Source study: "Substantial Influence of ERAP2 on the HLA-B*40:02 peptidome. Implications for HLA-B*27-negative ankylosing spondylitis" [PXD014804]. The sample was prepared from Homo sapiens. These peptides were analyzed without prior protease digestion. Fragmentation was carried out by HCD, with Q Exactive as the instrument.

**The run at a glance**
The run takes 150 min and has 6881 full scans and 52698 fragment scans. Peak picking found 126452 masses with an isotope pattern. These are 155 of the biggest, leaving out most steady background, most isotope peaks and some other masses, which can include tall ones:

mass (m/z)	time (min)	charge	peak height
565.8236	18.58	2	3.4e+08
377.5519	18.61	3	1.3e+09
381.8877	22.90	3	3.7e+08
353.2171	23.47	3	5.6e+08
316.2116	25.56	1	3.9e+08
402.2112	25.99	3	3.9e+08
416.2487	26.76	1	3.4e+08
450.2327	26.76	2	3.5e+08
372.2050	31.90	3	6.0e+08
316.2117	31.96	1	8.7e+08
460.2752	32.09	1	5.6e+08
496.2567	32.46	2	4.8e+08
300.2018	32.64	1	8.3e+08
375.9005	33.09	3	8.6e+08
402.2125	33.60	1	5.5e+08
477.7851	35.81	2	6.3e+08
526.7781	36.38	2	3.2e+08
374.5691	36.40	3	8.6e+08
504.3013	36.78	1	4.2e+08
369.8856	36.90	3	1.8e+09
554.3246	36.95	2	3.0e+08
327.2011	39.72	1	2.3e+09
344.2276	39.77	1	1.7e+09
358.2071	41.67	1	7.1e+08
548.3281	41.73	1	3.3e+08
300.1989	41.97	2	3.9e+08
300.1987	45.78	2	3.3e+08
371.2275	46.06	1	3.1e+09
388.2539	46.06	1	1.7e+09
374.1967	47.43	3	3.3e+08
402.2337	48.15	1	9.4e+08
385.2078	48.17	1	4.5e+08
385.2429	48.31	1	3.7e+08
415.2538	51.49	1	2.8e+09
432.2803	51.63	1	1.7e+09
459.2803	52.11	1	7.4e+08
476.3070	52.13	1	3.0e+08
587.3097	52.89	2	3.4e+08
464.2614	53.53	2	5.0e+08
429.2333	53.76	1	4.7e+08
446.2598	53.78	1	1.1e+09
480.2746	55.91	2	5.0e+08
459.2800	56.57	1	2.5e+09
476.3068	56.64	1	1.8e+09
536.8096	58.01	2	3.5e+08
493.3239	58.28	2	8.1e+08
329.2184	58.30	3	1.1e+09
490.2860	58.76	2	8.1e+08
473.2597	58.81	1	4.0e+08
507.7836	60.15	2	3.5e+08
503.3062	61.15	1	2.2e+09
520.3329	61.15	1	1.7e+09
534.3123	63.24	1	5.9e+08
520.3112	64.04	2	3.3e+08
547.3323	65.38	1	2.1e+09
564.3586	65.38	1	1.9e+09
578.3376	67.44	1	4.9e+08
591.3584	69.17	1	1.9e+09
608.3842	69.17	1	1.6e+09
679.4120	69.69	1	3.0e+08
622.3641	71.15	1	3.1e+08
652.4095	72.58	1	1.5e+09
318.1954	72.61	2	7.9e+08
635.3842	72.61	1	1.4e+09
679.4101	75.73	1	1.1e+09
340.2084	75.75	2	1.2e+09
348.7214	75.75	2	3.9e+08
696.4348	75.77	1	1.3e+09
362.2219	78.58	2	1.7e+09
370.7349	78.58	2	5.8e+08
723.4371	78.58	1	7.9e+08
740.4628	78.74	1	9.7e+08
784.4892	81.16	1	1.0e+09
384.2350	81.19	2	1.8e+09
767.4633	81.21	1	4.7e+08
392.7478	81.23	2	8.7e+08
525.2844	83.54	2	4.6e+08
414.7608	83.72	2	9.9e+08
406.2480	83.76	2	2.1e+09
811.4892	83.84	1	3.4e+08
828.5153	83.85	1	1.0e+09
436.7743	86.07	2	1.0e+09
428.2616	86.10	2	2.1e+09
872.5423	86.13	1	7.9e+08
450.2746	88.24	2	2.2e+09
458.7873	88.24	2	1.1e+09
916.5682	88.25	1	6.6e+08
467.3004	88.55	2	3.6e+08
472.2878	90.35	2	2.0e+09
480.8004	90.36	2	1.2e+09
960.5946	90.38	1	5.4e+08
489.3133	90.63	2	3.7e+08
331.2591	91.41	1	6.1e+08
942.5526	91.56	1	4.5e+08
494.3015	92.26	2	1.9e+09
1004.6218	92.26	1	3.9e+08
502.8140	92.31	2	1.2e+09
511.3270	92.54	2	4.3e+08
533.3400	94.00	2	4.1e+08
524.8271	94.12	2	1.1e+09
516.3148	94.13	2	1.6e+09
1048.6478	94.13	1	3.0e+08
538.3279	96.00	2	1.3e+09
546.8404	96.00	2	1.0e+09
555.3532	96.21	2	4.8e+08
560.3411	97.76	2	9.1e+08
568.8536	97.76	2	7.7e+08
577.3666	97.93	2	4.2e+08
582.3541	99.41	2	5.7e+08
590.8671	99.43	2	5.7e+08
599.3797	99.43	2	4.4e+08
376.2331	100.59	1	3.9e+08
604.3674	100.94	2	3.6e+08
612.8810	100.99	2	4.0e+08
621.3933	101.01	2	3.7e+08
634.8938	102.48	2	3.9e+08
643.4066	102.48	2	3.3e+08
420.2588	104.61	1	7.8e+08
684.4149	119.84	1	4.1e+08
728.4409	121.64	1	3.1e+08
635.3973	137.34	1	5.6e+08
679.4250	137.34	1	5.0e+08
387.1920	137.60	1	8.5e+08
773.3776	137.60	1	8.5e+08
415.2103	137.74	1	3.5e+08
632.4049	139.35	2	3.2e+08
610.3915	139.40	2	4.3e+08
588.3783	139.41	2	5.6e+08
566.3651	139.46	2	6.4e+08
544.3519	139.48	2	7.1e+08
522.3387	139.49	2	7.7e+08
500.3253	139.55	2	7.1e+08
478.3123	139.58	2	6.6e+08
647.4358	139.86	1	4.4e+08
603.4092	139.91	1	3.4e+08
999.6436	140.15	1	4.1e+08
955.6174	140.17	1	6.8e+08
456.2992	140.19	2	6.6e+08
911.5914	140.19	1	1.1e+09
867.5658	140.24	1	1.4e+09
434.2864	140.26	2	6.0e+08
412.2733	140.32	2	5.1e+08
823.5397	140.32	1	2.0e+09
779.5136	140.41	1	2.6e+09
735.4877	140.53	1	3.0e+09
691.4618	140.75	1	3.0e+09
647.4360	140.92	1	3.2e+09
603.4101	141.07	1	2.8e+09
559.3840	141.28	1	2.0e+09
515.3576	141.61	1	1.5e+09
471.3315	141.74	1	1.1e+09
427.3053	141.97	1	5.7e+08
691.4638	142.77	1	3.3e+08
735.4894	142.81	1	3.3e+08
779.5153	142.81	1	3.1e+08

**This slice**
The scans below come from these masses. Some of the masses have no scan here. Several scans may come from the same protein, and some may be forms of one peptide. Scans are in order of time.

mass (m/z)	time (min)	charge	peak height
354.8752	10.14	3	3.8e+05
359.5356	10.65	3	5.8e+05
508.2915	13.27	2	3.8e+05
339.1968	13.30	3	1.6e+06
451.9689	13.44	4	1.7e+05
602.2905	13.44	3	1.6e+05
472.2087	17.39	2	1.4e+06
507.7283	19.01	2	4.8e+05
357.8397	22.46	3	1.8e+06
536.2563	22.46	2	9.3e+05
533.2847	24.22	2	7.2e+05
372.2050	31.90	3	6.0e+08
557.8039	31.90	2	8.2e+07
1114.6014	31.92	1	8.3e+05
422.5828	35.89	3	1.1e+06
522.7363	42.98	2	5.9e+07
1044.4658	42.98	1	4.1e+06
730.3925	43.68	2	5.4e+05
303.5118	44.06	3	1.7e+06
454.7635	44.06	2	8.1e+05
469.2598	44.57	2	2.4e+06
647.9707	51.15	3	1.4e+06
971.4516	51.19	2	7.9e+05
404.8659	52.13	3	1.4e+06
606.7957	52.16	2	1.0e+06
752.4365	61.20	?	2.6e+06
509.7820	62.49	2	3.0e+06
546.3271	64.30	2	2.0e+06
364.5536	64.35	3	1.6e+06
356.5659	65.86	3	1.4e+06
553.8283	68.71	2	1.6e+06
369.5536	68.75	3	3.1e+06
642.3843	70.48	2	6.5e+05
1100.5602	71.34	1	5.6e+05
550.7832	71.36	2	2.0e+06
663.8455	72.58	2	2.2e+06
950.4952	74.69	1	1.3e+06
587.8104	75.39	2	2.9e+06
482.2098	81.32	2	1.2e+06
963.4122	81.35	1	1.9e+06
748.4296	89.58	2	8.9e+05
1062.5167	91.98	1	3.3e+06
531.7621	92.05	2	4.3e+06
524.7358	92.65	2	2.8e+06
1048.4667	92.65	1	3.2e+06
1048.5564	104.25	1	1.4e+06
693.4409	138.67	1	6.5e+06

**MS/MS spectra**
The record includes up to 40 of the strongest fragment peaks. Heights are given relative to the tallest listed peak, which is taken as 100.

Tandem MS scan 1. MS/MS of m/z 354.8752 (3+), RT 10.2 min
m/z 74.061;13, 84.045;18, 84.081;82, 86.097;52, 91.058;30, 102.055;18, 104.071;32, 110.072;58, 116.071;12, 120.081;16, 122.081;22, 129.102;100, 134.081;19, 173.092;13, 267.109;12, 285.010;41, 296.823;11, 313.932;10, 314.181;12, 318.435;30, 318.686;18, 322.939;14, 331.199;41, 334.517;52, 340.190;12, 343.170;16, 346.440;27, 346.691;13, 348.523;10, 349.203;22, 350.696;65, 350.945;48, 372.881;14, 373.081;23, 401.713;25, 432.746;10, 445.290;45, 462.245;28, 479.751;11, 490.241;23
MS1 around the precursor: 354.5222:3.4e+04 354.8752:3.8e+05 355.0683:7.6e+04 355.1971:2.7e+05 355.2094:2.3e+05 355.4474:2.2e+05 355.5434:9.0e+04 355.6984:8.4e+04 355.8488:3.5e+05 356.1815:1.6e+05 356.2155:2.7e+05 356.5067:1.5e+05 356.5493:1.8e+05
ID: REGFKKRAA (probable)
Source protein: Diphosphoinositol polyphosphate phosphohydrolase 2 (NUDT4, Q9NZJ9) (or a close relative)
Peak assignments:
84.045 → E-H2O immonium
84.081 → K-NH3 immonium
102.055 → E immonium
120.081 → F immonium
343.170 → b3
349.203 → precursor-NH3³⁺
445.290 → y4
462.245 → a4
490.241 → b4

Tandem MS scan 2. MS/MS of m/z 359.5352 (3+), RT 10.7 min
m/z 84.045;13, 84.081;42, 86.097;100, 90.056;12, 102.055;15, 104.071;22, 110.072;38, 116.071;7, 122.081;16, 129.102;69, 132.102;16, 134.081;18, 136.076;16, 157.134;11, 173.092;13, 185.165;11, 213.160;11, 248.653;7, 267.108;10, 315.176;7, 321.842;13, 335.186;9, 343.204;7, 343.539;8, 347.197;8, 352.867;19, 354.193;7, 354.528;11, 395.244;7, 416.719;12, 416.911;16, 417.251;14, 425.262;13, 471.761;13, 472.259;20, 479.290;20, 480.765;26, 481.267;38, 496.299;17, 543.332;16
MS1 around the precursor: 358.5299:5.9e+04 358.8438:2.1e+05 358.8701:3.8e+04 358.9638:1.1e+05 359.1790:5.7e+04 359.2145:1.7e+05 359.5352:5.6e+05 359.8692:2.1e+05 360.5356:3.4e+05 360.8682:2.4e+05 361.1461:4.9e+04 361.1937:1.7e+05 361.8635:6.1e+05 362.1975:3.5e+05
ID: HEVSKAHRL (possible)
Source protein: Zinc finger protein 862 (ZNF862, O60290), if the peptide is right
Peak assignments:
84.045 → E-H2O immonium
84.081 → K-NH3 immonium
86.097 → L/I immonium
102.055 → E immonium
110.072 → H immonium
132.102 → y1
248.653 → y4²⁺
267.108 → b2
425.262 → y3
496.299 → y4

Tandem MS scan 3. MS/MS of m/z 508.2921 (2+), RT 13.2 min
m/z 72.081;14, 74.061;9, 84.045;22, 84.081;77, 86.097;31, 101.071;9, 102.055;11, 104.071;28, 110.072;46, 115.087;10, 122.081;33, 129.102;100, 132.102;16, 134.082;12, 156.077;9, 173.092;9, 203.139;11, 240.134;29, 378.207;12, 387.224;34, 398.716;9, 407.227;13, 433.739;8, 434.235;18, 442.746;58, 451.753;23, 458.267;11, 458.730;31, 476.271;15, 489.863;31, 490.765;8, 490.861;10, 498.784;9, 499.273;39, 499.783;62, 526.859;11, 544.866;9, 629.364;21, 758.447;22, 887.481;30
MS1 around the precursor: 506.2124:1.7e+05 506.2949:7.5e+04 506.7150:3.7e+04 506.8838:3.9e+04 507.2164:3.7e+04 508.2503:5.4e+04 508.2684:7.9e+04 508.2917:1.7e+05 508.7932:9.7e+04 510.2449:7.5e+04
ID: KEKKDPSAL (probable)
Source protein: rRNA-processing protein FCF1 homolog (FCF1, Q9Y324)
Peak assignments:
84.045 → E-H2O immonium
84.081 → K-NH3 immonium
86.097 → L/I immonium
102.055 → E immonium
132.102 → y1
203.139 → y2
240.134 → b2-H2O
387.224 → y4
398.716 → b7-NH3²⁺
407.227 → b7²⁺
433.739 → b8-H2O²⁺
434.235 → b8-NH3²⁺
442.746 → b8²⁺
499.783 → precursor-NH3²⁺
629.364 → b5
758.447 → y7
887.481 → y8

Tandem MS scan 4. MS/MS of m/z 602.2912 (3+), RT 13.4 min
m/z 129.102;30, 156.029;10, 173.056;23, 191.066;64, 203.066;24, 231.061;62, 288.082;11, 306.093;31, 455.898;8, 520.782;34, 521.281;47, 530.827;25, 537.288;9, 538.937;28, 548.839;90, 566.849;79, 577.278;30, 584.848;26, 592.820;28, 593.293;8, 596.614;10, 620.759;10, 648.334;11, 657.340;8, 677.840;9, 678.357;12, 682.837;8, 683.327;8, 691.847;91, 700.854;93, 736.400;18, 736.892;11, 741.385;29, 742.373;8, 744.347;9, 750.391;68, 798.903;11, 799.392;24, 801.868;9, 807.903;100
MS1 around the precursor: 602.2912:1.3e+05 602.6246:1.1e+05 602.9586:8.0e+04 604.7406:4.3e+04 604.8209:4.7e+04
ID: KPSKFRHNSGSSSVDDG (probable)
Source protein: E3 ubiquitin-protein ligase RNF19A (RNF19A, Q9NV58)
Peak assignments:
173.056 → y2-H2O
191.066 → y2
203.066 → internal DD-CO
231.061 → internal DD
288.082 → y3-H2O
306.093 → y3
596.614 → precursor-NH3³⁺
648.334 → b12-H2O²⁺
657.340 → b12²⁺
691.847 → b13-H2O²⁺
700.854 → b13²⁺
741.385 → b14-H2O²⁺
750.391 → b14²⁺
798.903 → b15-H2O²⁺
799.392 → b15-NH3²⁺
807.903 → b15²⁺

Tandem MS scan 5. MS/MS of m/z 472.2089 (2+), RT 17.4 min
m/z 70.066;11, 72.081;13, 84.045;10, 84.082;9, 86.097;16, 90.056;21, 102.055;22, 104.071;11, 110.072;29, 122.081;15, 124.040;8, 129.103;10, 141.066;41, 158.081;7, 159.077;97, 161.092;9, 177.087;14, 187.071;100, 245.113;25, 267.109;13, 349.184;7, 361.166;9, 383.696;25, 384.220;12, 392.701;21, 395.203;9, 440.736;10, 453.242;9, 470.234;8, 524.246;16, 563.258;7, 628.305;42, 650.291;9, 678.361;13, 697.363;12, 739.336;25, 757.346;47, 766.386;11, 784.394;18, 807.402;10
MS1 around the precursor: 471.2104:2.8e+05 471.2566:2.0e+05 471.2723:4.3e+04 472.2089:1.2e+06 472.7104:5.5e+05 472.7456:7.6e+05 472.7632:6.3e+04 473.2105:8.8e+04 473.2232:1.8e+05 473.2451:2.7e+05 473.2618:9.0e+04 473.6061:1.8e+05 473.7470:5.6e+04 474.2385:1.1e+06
ID: GEEGTHVGSA (confident)
Source protein: 2-oxoisovalerate dehydrogenase subunit alpha, mitochondrial (BCKDHA, P12694)
Peak assignments:
72.081 → V immonium
84.045 → E-H2O immonium
90.056 → y1
102.055 → E immonium
110.072 → H immonium
159.077 → a2
177.087 → y2
187.071 → b2
395.203 → internal GTHV
470.234 → y5
628.305 → y7
739.336 → y8-H2O
757.346 → y8

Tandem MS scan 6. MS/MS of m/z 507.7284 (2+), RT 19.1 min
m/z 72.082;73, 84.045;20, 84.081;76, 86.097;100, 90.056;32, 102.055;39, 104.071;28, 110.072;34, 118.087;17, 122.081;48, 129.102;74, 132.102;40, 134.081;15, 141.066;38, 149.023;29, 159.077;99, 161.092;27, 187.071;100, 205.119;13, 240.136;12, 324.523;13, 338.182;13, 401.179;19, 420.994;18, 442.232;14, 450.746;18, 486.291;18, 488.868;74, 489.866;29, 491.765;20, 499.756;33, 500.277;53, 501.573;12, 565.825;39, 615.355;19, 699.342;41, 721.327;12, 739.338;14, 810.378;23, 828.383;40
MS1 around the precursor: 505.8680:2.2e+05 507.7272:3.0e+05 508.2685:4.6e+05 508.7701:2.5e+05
Against scan 5, the neutral mass is about 71.04 Da heavier. Recurring here: that scan's b2 and y1. Shifted by that mass: scan 5's y7 to 699.342 (y8 here), y8 to 828.383 (y9 here).
ID: GEEGTHVGSAA (probable)
Source protein: 2-oxoisovalerate dehydrogenase subunit alpha, mitochondrial (BCKDHA, P12694)
Peak assignments:
72.082 → V immonium
84.045 → E-H2O immonium
90.056 → y1
102.055 → E immonium
110.072 → H immonium
159.077 → a2
161.092 → y2
187.071 → b2
338.182 → internal THV
699.342 → y8
810.378 → y9-H2O
828.383 → y9

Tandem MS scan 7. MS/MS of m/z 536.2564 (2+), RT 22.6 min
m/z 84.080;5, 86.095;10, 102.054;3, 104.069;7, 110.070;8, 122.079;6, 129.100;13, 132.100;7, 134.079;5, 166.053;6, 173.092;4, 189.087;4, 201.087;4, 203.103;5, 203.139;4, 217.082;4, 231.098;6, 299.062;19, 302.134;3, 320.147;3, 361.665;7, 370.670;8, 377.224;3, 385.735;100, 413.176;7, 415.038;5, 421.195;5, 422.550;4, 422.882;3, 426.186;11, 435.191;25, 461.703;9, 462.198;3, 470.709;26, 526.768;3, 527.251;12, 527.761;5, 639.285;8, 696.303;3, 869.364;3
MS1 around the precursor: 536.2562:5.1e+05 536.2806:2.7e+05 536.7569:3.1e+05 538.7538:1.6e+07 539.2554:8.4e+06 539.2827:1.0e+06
ID: SEREHTEAL (confident)
Source protein: E3 ubiquitin-protein ligase TRIM62 (TRIM62, Q9BVG3)
Peak assignments:
86.095 → L/I immonium
102.054 → E immonium
110.070 → H immonium
132.100 → y1
173.092 → internal EA-CO
189.087 → a2
201.087 → internal EA
203.103 → internal TE-CO
203.139 → y2
217.082 → b2
231.098 → internal TE
302.134 → internal TEA
320.147 → b5²⁺
361.665 → b6-H2O²⁺
370.670 → b6²⁺
426.186 → b7-H2O²⁺
435.191 → b7²⁺
461.703 → b8-H2O²⁺
462.198 → b8-NH3²⁺
470.709 → b8²⁺
527.251 → precursor-H2O²⁺
639.285 → b5

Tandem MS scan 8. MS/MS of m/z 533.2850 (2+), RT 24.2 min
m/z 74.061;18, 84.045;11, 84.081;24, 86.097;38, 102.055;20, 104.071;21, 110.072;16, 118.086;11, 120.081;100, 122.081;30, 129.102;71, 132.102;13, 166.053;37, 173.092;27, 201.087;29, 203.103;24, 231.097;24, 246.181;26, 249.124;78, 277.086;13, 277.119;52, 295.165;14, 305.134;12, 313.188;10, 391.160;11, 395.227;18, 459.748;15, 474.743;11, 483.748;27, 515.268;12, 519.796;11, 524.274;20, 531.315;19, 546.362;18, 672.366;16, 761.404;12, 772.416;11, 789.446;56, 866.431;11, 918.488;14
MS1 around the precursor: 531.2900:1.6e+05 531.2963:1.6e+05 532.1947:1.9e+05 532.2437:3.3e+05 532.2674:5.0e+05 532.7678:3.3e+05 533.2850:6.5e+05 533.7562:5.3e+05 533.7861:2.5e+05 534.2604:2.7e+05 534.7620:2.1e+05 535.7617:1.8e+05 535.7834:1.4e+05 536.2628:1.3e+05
ID: FENETAKKV (confident)
Source protein: Chromodomain-helicase-DNA-binding protein 1-like (CHD1L, Q86WJ1)
Peak assignments:
74.061 → T immonium
84.045 → E-H2O immonium
84.081 → K-NH3 immonium
102.055 → E immonium
118.086 → y1
120.081 → F immonium
173.092 → internal TA
203.103 → internal ET-CO
231.097 → internal ET
246.181 → y2
249.124 → a2
277.119 → b2
391.160 → b3
395.227 → y7²⁺
459.748 → y8²⁺
474.743 → b8²⁺
524.274 → precursor-H2O²⁺
546.362 → y5
772.416 → y7-NH3
789.446 → y7
918.488 → y8

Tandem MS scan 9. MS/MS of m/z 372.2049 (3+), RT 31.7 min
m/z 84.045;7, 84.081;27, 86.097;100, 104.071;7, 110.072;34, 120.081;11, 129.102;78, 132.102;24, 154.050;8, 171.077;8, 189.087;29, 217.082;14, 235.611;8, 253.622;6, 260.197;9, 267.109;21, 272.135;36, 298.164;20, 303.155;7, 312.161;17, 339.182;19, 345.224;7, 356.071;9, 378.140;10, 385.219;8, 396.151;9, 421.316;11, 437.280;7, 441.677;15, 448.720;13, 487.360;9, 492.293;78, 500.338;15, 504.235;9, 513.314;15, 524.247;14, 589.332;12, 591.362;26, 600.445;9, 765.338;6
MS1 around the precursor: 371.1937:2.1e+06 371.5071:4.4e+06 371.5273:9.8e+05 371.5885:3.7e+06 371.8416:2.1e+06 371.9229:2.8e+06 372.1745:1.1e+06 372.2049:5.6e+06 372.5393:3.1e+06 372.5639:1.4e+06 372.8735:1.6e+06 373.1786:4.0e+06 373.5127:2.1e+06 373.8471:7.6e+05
ID: HEEKVFRAV (confident)
Source protein: Coatomer subunit delta (ARCN1, P48444)
Peak assignments:
84.045 → E-H2O immonium
84.081 → K-NH3 immonium
110.072 → H immonium
120.081 → F immonium
253.622 → b4-H2O²⁺
267.109 → b2
303.155 → b5-H2O²⁺
312.161 → b5²⁺
345.224 → y3
378.140 → b3-H2O
396.151 → b3
492.293 → y4
524.247 → b4
591.362 → y5

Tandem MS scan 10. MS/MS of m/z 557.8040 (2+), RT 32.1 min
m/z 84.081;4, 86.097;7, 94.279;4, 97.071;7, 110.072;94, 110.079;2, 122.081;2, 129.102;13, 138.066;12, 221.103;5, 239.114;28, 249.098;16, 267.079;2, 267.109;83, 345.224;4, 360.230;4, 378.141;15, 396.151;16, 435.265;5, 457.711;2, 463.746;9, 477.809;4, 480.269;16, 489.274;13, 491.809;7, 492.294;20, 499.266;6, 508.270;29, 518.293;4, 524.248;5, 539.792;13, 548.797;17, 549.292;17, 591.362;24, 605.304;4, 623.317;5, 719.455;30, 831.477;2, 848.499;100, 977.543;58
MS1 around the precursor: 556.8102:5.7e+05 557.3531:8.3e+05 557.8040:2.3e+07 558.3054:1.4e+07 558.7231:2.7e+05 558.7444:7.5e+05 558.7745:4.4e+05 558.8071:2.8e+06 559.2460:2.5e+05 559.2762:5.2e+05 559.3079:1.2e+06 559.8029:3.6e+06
The same neutral mass as scan 9, at another charge and at about the same time. The peaks in common include scan 9's b2, b3, b4, y3, y4 and y5.
ID: HEEKVFRAV (confident)
Source protein: Coatomer subunit delta (ARCN1, P48444)
Peak assignments:
84.081 → K-NH3 immonium
110.072 → H immonium
239.114 → a2
249.098 → b2-H2O
267.109 → b2
345.224 → y3
360.230 → y6²⁺
378.141 → b3-H2O
396.151 → b3
463.746 → b7²⁺
480.269 → y8-H2O²⁺
489.274 → y8²⁺
492.294 → y4
499.266 → b8²⁺
524.248 → b4
548.797 → precursor-H2O²⁺
549.292 → precursor-NH3²⁺
591.362 → y5
605.304 → b5-H2O
623.317 → b5
719.455 → y6
831.477 → y7-NH3
848.499 → y7
977.543 → y8

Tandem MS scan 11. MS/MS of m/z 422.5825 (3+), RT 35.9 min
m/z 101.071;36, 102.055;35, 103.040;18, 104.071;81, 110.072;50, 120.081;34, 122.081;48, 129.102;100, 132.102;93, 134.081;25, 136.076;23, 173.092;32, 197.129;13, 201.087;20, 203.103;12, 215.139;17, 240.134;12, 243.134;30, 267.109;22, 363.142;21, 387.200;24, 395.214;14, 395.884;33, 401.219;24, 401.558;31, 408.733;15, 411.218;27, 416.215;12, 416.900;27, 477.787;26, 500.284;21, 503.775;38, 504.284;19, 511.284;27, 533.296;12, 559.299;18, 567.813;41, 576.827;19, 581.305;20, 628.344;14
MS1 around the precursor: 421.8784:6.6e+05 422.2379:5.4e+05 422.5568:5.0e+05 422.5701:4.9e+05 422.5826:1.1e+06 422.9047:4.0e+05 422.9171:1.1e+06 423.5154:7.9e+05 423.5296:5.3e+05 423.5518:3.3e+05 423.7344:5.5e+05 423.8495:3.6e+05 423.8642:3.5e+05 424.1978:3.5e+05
ID: RETLQQHKLL (confident)
Source protein: Endoplasmin (HSP90B1, P14625)
Peak assignments:
101.071 → Q immonium
102.055 → E immonium
110.072 → H immonium
132.102 → y1
387.200 → b3
500.284 → b4
511.284 → b8²⁺
628.344 → b5

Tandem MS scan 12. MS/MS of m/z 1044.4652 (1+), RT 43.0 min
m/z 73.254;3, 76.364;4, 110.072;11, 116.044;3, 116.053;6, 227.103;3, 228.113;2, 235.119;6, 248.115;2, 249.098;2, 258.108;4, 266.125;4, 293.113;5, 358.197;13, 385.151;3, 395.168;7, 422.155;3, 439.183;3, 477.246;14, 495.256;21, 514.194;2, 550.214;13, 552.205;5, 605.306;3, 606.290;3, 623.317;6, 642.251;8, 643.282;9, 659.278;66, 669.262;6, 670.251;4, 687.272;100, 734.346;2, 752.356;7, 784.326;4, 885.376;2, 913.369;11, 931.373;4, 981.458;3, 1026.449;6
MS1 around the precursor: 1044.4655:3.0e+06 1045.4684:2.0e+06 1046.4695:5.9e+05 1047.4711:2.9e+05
ID: YEEQHPEL (confident)
Source protein: Interleukin-32 (IL32, P24001)
Peak assignments:
110.072 → H immonium
227.103 → internal PE
235.119 → internal HP
258.108 → internal EQ
266.125 → internal QH
293.113 → b2
358.197 → y3
395.168 → internal EQH
422.155 → b3
477.246 → y4-H2O
495.256 → y4
550.214 → b4
605.306 → y5-H2O
606.290 → y5-NH3
623.317 → y5
659.278 → a5
669.262 → b5-H2O
670.251 → b5-NH3
687.272 → b5
734.346 → y6-H2O
752.356 → y6
784.326 → b6
885.376 → a7
913.369 → b7
1026.449 → precursor-H2O

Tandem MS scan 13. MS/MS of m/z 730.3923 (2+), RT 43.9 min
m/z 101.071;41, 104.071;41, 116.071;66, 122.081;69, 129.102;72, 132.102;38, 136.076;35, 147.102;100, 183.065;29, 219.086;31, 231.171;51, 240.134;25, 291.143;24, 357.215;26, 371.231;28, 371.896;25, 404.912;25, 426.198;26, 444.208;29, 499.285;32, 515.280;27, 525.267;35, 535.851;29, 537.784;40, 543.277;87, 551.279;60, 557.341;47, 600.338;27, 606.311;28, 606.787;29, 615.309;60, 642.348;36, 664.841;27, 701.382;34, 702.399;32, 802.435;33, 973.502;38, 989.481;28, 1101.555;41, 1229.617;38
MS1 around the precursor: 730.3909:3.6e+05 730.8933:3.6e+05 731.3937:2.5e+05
ID: KEIQTTTGNQQVL (confident)
Source protein: Retinol dehydrogenase 11 (RDH11, Q8TC12)
Peak assignments:
101.071 → Q immonium
132.102 → y1
231.171 → y2
240.134 → b2-H2O
371.231 → b3
499.285 → b4
551.279 → b10²⁺
600.338 → b5
606.311 → b11-H2O²⁺
606.787 → b11-NH3²⁺
615.309 → b11²⁺
664.841 → b12²⁺
701.382 → b6
802.435 → b7
973.502 → b9
1101.555 → b10
1229.617 → b11

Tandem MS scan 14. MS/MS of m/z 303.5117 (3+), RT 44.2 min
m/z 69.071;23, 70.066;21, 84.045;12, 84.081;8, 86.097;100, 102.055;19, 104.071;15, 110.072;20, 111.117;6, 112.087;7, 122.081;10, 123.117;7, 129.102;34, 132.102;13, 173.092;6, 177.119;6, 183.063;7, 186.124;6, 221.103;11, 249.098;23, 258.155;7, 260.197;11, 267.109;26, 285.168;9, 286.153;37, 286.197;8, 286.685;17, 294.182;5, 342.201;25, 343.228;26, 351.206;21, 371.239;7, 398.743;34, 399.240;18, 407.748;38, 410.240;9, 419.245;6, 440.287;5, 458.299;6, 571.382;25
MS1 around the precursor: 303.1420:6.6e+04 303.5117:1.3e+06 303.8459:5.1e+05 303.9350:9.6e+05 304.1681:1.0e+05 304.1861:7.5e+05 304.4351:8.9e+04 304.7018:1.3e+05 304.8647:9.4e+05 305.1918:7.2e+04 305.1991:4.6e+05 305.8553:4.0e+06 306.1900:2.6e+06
ID: AEHPTIKI (confident)
Source protein: Probable E3 ubiquitin-protein ligase HERC4 (HERC4, Q5GLZ8)
Peak assignments:
70.066 → P immonium
84.045 → E-H2O immonium
84.081 → K-NH3 immonium
86.097 → L/I immonium
102.055 → E immonium
110.072 → H immonium
132.102 → y1
173.092 → a2
260.197 → y2
286.197 → y5²⁺
410.240 → y7-H2O²⁺
419.245 → y7²⁺
440.287 → internal PTIK
571.382 → y5

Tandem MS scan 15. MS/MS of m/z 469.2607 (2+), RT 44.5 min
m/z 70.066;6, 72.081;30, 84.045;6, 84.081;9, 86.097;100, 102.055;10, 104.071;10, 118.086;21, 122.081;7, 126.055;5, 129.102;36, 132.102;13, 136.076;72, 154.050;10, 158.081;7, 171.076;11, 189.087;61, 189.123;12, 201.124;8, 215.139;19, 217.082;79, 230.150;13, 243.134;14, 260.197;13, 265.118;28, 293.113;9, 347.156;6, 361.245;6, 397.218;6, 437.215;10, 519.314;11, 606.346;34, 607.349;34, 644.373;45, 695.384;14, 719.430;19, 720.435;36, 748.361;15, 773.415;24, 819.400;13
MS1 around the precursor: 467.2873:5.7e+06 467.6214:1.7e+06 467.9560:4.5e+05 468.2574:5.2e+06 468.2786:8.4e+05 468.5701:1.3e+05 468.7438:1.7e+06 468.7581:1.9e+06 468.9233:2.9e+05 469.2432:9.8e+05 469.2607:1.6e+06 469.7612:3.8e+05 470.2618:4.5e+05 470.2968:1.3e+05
ID: LEAQVHQL (probable)
Source protein: TNF receptor-associated factor 5 (TRAF5, O00463)
Peak assignments:
72.081 → V immonium
84.045 → E-H2O immonium
86.097 → L/I immonium
102.055 → E immonium
132.102 → y1
215.139 → a2
243.134 → b2
397.218 → y3
695.384 → y6
Probable second peptide in the scan: SEISSATKL/2 at m/z 468.26, with b2 217.082, y2 260.197, y3 361.245, y5 519.314, y6 606.346, y7 719.430

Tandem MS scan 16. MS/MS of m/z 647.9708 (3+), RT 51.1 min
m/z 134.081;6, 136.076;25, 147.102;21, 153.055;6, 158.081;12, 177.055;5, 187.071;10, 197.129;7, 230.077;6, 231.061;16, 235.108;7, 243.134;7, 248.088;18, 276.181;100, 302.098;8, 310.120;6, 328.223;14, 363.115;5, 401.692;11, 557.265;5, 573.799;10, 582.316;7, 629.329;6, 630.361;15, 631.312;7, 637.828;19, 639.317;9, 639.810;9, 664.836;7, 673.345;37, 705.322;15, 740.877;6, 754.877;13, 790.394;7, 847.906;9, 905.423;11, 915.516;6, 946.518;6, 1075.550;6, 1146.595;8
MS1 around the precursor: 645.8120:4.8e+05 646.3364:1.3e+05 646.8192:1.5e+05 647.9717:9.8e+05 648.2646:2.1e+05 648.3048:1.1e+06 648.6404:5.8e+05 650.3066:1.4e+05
ID: SKRAVEFQEAQAYADDN (confident)
Source protein: Ras-related protein Rab-5C (RAB5C, P51148)
Peak assignments:
136.076 → Y immonium
187.071 → internal AD
230.077 → y2-H2O
231.061 → y2-NH3
235.108 → internal AY
248.088 → y2
302.098 → internal ADD
363.115 → y3
573.799 → b10²⁺
637.828 → b11²⁺
664.836 → b12-NH3²⁺
673.345 → b12²⁺
754.877 → b13²⁺
790.394 → b14²⁺
847.906 → b15²⁺
905.423 → b16²⁺
946.518 → b8
1075.550 → b9
1146.595 → b10

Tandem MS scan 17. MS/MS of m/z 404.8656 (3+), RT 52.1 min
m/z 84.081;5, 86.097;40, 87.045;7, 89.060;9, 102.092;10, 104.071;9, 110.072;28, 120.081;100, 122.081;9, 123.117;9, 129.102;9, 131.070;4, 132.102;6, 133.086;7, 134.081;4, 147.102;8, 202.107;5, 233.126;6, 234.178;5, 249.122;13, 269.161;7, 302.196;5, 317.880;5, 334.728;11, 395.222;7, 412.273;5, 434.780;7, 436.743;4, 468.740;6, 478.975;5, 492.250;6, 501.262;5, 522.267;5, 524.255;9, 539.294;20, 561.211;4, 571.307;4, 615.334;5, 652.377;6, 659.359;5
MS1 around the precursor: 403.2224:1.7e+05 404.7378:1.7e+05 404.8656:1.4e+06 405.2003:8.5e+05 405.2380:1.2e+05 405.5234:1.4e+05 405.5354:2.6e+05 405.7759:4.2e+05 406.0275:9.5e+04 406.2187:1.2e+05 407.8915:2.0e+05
ID: FEM(ox)HIGVNHL (confident)
Source protein: Retinol dehydrogenase 11 (RDH11, Q8TC12)
Peak assignments:
86.097 → L/I immonium
110.072 → H immonium
120.081 → F immonium
132.102 → y1
233.126 → y4-NH3²⁺
249.122 → a2
269.161 → y2
395.222 → y7²⁺
436.743 → y8-CH4SO²⁺
468.740 → y8²⁺
522.267 → y5-NH3
524.255 → y9-H2O²⁺
539.294 → y5
561.211 → b4
652.377 → y6

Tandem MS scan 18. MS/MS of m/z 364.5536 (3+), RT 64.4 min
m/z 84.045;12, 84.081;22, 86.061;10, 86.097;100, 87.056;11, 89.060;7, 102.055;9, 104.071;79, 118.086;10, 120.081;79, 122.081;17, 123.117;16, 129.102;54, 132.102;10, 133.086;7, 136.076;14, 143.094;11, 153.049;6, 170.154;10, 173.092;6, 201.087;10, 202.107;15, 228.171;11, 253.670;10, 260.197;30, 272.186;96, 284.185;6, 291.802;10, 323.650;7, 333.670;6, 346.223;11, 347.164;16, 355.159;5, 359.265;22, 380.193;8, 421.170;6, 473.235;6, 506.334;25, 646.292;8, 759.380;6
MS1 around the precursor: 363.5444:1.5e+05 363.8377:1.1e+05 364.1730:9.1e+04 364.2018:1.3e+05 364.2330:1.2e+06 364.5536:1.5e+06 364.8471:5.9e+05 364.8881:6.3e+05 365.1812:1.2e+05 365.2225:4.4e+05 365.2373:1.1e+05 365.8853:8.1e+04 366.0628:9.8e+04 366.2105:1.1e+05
ID: NEKTLFVKL (confident)
Source protein: Origin recognition complex subunit 1 (ORC1, Q13415)
Peak assignments:
84.045 → E-H2O immonium
84.081 → K-NH3 immonium
86.097 → L/I immonium
87.056 → a1
102.055 → E immonium
120.081 → F immonium
132.102 → y1
253.670 → y4²⁺
260.197 → y2
355.159 → b3-NH3
359.265 → y3
473.235 → b4
506.334 → y4

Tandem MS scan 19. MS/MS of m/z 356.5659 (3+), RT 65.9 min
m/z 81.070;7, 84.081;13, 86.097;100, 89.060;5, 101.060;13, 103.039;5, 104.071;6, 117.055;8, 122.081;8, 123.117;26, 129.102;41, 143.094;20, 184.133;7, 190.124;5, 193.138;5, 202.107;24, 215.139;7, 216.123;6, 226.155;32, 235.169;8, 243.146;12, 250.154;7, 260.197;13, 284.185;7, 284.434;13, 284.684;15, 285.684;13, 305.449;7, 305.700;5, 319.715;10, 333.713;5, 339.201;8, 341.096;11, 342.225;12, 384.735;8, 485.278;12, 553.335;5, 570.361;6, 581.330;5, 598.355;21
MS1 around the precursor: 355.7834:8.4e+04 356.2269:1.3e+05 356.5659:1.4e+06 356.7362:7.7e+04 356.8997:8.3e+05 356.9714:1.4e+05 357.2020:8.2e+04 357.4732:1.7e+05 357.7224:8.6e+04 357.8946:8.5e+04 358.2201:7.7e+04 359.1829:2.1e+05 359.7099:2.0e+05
ID: LEKNLIPKL (probable)
Source protein: Probable E3 ubiquitin-protein ligase HERC4 (HERC4, Q5GLZ8)
Peak assignments:
84.081 → K-NH3 immonium
86.097 → L/I immonium
215.139 → a2
260.197 → y2
485.278 → b4
570.361 → a5
581.330 → b5-NH3
598.355 → b5

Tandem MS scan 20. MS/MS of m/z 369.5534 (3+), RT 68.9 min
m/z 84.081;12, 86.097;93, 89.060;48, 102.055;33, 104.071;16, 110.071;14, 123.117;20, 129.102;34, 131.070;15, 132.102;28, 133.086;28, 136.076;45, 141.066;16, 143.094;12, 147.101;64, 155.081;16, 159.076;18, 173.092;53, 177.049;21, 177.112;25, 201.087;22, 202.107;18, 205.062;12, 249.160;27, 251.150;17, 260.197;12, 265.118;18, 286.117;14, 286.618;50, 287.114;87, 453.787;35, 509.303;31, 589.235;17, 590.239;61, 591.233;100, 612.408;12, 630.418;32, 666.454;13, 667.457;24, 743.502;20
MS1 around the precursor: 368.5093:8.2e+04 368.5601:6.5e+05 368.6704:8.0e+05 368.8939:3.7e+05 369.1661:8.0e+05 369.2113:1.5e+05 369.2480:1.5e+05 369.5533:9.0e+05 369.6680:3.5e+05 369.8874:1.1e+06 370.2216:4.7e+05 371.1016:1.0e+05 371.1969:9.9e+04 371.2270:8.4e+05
ID: AEYLEKLKL (confident)
Source protein: Diphosphoinositol polyphosphate phosphohydrolase 2 (NUDT4, Q9NZJ9) (or a close relative)
Peak assignments:
84.081 → K-NH3 immonium
86.097 → L/I immonium
102.055 → E immonium
132.102 → y1
136.076 → Y immonium
173.092 → a2
201.087 → b2
260.197 → y2
453.787 → y7²⁺
509.303 → y8-H2O²⁺
612.408 → y5-H2O
630.418 → y5
743.502 → y6

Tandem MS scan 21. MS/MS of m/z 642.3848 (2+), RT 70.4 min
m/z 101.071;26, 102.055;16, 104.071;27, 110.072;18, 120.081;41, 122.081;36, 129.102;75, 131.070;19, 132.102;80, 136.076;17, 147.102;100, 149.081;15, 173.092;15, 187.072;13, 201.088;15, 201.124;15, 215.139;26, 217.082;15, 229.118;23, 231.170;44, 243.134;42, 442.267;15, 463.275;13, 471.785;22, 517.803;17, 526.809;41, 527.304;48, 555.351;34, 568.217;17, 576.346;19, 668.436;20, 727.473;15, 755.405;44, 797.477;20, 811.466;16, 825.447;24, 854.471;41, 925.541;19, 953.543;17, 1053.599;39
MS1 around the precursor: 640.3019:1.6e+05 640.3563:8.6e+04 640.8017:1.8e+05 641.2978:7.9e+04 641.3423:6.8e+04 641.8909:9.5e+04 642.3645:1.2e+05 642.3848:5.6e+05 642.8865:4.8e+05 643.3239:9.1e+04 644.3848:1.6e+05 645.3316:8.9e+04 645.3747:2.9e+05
ID: IEKAILEQQVL (confident)
Source protein: Microtubule-actin cross-linking factor 1, isoforms 1/2/3/4/5 (MACF1, Q9UPN3)
Peak assignments:
101.071 → Q immonium
102.055 → E immonium
132.102 → y1
215.139 → a2
231.170 → y2
243.134 → b2
442.267 → b4
463.275 → b8²⁺
527.304 → b9²⁺
555.351 → b5
668.436 → b6
797.477 → b7
925.541 → b8
1053.599 → b9

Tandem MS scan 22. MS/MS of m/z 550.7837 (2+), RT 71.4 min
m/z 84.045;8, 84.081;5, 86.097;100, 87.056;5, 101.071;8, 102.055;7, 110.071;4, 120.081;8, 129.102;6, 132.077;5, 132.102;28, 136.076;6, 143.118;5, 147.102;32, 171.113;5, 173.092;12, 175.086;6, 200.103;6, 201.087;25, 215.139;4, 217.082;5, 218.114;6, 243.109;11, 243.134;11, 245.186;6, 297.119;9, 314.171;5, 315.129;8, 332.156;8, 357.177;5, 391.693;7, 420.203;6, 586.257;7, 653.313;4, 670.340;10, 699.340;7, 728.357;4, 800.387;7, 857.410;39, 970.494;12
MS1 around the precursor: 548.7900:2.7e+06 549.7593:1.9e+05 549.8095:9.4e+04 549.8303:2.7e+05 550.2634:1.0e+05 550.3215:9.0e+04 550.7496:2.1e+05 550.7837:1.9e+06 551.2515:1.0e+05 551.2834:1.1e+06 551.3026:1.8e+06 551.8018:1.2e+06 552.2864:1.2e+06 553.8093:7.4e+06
ID: AELENLVNQA (confident)
Source protein: ATP-dependent zinc metalloprotease YME1L1 (YME1L1, Q96TA2)
Peak assignments:
84.045 → E-H2O immonium
86.097 → L/I immonium
87.056 → N immonium
101.071 → Q immonium
102.055 → E immonium
173.092 → a2
200.103 → y2-H2O
201.087 → b2
218.114 → y2
314.171 → b3
315.129 → y3-NH3
332.156 → y3
357.177 → internal LEN
653.313 → b6-NH3
670.340 → b6

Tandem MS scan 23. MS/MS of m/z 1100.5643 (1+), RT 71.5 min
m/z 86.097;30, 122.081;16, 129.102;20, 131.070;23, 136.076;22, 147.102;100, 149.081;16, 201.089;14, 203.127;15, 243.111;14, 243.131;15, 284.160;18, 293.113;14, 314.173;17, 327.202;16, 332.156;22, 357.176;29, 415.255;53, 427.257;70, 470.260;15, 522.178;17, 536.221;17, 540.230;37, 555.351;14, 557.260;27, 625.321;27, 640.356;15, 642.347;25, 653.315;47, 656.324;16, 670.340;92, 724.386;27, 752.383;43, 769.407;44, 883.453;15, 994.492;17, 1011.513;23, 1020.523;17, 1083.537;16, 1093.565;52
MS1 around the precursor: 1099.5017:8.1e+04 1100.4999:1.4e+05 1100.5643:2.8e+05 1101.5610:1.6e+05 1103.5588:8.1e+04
Same neutral mass as scan 22, in a different charge state and at about the same time. Shared peaks include that scan's b2, b3, b6 and y3.
ID: AELENLVNQA (confident)
Source protein: ATP-dependent zinc metalloprotease YME1L1 (YME1L1, Q96TA2)
Peak assignments:
86.097 → L/I immonium
201.089 → b2
314.173 → b3
327.202 → internal NLV
332.156 → y3
357.176 → internal LEN
470.260 → internal LENL
540.230 → b5-NH3
557.260 → b5
642.347 → a6
653.315 → b6-NH3
670.340 → b6
752.383 → b7-NH3
769.407 → b7
883.453 → b8
994.492 → b9-NH3
1011.513 → b9
1083.537 → precursor-NH3

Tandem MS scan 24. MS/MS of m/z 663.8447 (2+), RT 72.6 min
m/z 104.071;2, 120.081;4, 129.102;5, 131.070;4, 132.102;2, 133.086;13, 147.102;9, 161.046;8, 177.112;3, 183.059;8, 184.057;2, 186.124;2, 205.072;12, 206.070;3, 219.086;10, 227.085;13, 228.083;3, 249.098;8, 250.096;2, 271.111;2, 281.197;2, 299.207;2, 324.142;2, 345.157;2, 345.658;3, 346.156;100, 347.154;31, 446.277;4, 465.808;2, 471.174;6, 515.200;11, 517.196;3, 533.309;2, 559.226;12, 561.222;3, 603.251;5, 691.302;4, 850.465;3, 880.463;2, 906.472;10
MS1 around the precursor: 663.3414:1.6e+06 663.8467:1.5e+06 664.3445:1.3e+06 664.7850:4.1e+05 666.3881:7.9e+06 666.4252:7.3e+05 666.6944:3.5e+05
ID: unknown

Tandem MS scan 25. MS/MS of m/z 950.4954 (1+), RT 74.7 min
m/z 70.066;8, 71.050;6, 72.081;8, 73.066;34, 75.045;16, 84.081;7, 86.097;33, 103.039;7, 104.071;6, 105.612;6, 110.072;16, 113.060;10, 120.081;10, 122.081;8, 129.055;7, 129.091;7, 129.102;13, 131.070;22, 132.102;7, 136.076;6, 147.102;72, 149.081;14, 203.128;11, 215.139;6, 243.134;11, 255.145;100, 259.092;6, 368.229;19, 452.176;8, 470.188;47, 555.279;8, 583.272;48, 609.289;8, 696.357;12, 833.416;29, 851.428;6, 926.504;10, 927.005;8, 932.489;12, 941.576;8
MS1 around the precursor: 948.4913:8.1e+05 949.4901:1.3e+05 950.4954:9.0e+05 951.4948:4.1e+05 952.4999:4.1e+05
ID: (pyro)-QETQLIHV (probable)
Source protein: Sorting nexin-8 (SNX8, Q9Y5X2)
Peak assignments:
72.081 → V immonium
86.097 → L/I immonium
110.072 → H immonium
255.145 → y2
368.229 → y3
452.176 → b4-H2O
470.188 → b4
555.279 → a5
583.272 → b5
696.357 → b6
833.416 → b7
932.489 → precursor-H2O

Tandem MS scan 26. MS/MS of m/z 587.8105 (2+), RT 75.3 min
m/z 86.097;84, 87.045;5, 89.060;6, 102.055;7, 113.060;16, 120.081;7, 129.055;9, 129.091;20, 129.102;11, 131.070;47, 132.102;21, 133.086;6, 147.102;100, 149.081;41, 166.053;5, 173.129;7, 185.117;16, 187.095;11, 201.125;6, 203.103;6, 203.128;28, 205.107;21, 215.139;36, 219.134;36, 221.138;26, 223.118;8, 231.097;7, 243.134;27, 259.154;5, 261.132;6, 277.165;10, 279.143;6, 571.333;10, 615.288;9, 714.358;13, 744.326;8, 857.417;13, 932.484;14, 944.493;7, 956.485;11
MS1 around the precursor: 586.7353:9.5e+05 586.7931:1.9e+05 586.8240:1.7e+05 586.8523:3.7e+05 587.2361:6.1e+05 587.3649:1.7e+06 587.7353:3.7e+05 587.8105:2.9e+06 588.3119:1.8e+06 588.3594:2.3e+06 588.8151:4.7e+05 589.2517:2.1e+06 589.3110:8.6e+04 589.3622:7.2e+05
ID: LENYSHLVSL (confident)
Source protein: Zinc finger protein 337 (ZNF337, Q9Y3M9) (or a close relative)
Peak assignments:
86.097 → L/I immonium
102.055 → E immonium
132.102 → y1
201.125 → y2-H2O
215.139 → a2
219.134 → y2
243.134 → b2
744.326 → b6
857.417 → b7
932.484 → y8
956.485 → b8

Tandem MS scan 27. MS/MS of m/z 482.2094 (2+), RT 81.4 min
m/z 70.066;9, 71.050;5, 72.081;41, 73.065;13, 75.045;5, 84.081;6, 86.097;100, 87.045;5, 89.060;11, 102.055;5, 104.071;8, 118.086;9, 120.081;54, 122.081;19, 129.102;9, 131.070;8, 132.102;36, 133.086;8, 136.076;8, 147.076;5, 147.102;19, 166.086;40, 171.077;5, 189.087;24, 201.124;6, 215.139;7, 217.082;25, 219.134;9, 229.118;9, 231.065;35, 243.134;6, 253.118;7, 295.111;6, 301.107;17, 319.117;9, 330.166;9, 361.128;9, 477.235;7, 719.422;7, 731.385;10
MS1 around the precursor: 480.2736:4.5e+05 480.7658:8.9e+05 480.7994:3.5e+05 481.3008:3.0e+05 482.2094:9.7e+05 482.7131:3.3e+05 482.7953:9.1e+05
ID: SELFM(ox)SSF (confident)
Source protein: Interleukin-32 (IL32, P24001)
Peak assignments:
86.097 → L/I immonium
102.055 → E immonium
120.081 → F immonium
166.086 → y1
189.087 → a2
215.139 → internal EL-CO
217.082 → b2
243.134 → internal EL
253.118 → y2
295.111 → internal FM(ox)
330.166 → b3
477.235 → b4

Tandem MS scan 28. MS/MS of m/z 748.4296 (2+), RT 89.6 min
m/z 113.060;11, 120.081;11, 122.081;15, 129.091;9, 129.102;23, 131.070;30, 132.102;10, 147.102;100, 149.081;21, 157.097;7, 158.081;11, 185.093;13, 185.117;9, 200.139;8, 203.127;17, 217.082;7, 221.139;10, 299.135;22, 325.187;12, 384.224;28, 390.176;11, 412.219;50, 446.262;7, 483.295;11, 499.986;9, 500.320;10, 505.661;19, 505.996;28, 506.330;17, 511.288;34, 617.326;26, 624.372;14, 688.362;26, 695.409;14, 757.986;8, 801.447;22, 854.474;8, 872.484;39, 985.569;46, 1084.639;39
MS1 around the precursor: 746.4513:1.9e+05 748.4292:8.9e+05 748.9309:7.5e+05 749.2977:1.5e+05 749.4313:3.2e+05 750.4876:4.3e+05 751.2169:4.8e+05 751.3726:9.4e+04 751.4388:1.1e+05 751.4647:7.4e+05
ID: SPNIVIALAGNKADL (confident)
Source protein: Ras-related protein Rab-5C (RAB5C, P51148)
Peak assignments:
132.102 → y1
157.097 → a2
185.093 → b2
200.139 → internal KA
299.135 → b3
325.187 → internal PNI
384.224 → a4
412.219 → b4
446.262 → y4
483.295 → a5
511.288 → b5
617.326 → y6
624.372 → b6
688.362 → y7
695.409 → b7
801.447 → y8
854.474 → y9-H2O
872.484 → y9
985.569 → y10
1084.639 → y11

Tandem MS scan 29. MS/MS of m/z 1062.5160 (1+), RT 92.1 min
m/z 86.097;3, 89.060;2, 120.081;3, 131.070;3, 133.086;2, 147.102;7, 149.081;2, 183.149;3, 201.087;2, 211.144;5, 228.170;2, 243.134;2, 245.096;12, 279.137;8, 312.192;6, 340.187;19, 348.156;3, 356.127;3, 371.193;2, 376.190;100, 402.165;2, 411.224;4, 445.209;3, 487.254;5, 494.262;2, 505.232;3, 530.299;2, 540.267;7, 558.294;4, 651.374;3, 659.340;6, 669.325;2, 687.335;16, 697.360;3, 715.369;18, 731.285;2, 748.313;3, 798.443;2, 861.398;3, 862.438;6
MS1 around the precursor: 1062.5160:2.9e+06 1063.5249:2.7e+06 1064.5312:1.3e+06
ID: AEFPLEPM(ox)L (confident)
Source protein: ATP-dependent RNA helicase DHX8 (DHX8, Q14562)
Peak assignments:
86.097 → L/I immonium
120.081 → F immonium
183.149 → internal PL-CO
201.087 → b2
211.144 → internal PL
243.134 → internal LE
245.096 → internal PM(ox)
279.137 → y2
312.192 → y3-CH4SO
340.187 → internal PLE
348.156 → b3
376.190 → y3
445.209 → b4
487.254 → internal EFPL
505.232 → y4
530.299 → a5
558.294 → b5
651.374 → y6-CH4SO
659.340 → a6
669.325 → b6-H2O
687.335 → b6
697.360 → y6-H2O
715.369 → y6
798.443 → y7-CH4SO
862.438 → y7

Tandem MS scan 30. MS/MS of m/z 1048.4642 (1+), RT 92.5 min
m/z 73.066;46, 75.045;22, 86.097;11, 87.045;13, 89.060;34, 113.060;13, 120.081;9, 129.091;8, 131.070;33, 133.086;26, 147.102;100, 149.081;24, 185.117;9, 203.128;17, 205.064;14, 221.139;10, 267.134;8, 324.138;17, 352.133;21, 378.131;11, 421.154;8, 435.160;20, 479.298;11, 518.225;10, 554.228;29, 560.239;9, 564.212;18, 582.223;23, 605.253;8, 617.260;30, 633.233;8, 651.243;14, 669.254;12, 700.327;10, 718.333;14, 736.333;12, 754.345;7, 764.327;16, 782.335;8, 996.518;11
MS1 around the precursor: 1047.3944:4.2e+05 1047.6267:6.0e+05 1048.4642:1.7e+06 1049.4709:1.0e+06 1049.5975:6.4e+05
ID: TEM(ox)GFSITF (confident)
Source protein: Microtubule-actin cross-linking factor 1, isoforms 1/2/3/4/5 (MACF1, Q9UPN3)
Peak assignments:
86.097 → L/I immonium
120.081 → F immonium
267.134 → y2
352.133 → internal M(ox)GF
378.131 → b3
435.160 → b4
518.225 → b5-CH4SO
554.228 → a5
564.212 → b5-H2O
582.223 → b5
605.253 → b6-CH4SO
651.243 → b6-H2O
669.254 → b6
754.345 → a7
764.327 → b7-H2O
782.335 → b7

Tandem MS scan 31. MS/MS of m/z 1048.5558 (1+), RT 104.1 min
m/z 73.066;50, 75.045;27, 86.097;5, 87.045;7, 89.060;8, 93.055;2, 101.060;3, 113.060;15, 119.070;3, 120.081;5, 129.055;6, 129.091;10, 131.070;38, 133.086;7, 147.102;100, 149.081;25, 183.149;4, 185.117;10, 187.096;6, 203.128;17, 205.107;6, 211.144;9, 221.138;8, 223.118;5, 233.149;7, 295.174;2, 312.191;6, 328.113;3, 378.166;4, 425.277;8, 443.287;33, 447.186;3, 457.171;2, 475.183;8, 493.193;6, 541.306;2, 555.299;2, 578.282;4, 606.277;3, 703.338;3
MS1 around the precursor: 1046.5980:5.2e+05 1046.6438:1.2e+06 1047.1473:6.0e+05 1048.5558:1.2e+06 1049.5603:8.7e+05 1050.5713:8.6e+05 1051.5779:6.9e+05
ID: EESFIPLTI (confident)
Source protein: Coatomer subunit delta (ARCN1, P48444)
Peak assignments:
86.097 → L/I immonium
120.081 → F immonium
233.149 → y2
425.277 → y4-H2O
443.287 → y4
475.183 → b4-H2O
493.193 → b4
578.282 → a5
606.277 → b5

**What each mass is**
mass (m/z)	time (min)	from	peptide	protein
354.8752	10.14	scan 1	REGFKKRAA	NUDT4 (or a close relative)
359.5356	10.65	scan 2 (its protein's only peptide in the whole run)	HEVSKAHRL (uncertain)	ZNF862, if the peptide is right (rests on one peptide)
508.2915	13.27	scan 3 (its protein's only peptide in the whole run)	KEKKDPSAL	FCF1 (rests on one peptide)
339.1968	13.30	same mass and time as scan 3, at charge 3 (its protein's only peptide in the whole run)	KEKKDPSAL	FCF1 (rests on one peptide)
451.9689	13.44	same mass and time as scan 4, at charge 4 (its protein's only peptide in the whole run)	KPSKFRHNSGSSSVDDG	RNF19A (rests on one peptide)
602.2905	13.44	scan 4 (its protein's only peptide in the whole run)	KPSKFRHNSGSSSVDDG	RNF19A (rests on one peptide)
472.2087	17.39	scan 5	GEEGTHVGSA	BCKDHA
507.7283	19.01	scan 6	GEEGTHVGSAA	BCKDHA
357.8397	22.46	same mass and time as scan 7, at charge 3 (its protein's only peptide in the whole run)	SEREHTEAL	TRIM62 (rests on one peptide)
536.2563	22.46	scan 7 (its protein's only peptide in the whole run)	SEREHTEAL	TRIM62 (rests on one peptide)
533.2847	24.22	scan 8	FENETAKKV	CHD1L
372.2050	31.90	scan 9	HEEKVFRAV	ARCN1
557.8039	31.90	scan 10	HEEKVFRAV	ARCN1
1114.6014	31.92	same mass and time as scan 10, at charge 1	HEEKVFRAV	ARCN1
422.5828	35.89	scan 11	RETLQQHKLL	HSP90B1
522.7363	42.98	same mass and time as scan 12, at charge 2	YEEQHPEL	IL32
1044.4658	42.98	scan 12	YEEQHPEL	IL32
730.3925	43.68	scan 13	KEIQTTTGNQQVL	RDH11
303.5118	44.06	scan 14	AEHPTIKI	HERC4
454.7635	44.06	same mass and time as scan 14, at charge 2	AEHPTIKI	HERC4
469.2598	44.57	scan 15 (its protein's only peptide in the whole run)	LEAQVHQL	TRAF5 (rests on one peptide)
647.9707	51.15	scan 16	SKRAVEFQEAQAYADDN	RAB5C
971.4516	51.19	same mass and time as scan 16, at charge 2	SKRAVEFQEAQAYADDN	RAB5C
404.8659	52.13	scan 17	FEM(ox)HIGVNHL	RDH11
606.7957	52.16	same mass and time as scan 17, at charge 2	FEM(ox)HIGVNHL	RDH11
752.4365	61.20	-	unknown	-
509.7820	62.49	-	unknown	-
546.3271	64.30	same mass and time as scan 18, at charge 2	NEKTLFVKL	ORC1
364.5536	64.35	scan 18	NEKTLFVKL	ORC1
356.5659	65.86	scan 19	LEKNLIPKL	HERC4
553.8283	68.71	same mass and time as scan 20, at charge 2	AEYLEKLKL	NUDT4 (or a close relative)
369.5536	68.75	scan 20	AEYLEKLKL	NUDT4 (or a close relative)
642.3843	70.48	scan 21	IEKAILEQQVL	MACF1
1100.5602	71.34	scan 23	AELENLVNQA	YME1L1
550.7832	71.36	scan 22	AELENLVNQA	YME1L1
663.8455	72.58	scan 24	unknown	-
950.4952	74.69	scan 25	(pyro)-QETQLIHV	SNX8
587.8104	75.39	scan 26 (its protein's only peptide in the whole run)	LENYSHLVSL	ZNF337 (or a close relative) (rests on one peptide)
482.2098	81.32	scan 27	SELFM(ox)SSF	IL32
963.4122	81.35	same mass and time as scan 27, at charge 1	SELFM(ox)SSF	IL32
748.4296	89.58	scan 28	SPNIVIALAGNKADL	RAB5C
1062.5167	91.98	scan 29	AEFPLEPM(ox)L	DHX8
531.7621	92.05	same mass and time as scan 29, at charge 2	AEFPLEPM(ox)L	DHX8
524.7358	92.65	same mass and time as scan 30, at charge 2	TEM(ox)GFSITF	MACF1
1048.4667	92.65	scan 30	TEM(ox)GFSITF	MACF1
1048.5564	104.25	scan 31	EESFIPLTI	ARCN1
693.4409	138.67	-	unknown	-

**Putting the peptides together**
- Scans 1 and 20: 2 peptides of Diphosphoinositol polyphosphate phosphohydrolase 2 (NUDT4, Q9NZJ9). These scans cover residues 14-22 and 137-145 of its 180 residues. Each could also come from a close relative.
- Scans 5 and 6: 2 peptides of 2-oxoisovalerate dehydrogenase subunit alpha, mitochondrial (BCKDHA, P12694). These scans cover residues 136-146 of its 445 residues.
- Scans 9, 10 and 31: 2 peptides of Coatomer subunit delta (ARCN1, P48444). These scans cover residues 139-147 and 370-378 of its 511 residues.
- Scans 12 and 27: 2 peptides of Interleukin-32 (IL32, P24001). These scans cover residues 108-115 and 202-209 of its 234 residues.
- Scans 13 and 17: 2 peptides of Retinol dehydrogenase 11 (RDH11, Q8TC12). These scans cover residues 83-95 and 142-151 of its 318 residues.
- Scans 14 and 19: 2 peptides of Probable E3 ubiquitin-protein ligase HERC4 (HERC4, Q5GLZ8). These scans cover residues 486-494 and 964-971 of its 1057 residues.
- Scans 16 and 28: 2 peptides of Ras-related protein Rab-5C (RAB5C, P51148). These scans cover residues 124-138 and 140-156 of its 216 residues.
- Scans 21 and 30: 2 peptides of Microtubule-actin cross-linking factor 1, isoforms 1/2/3/4/5 (MACF1, Q9UPN3). These scans cover residues 1460-1470 and 3036-3044 of its 7388 residues.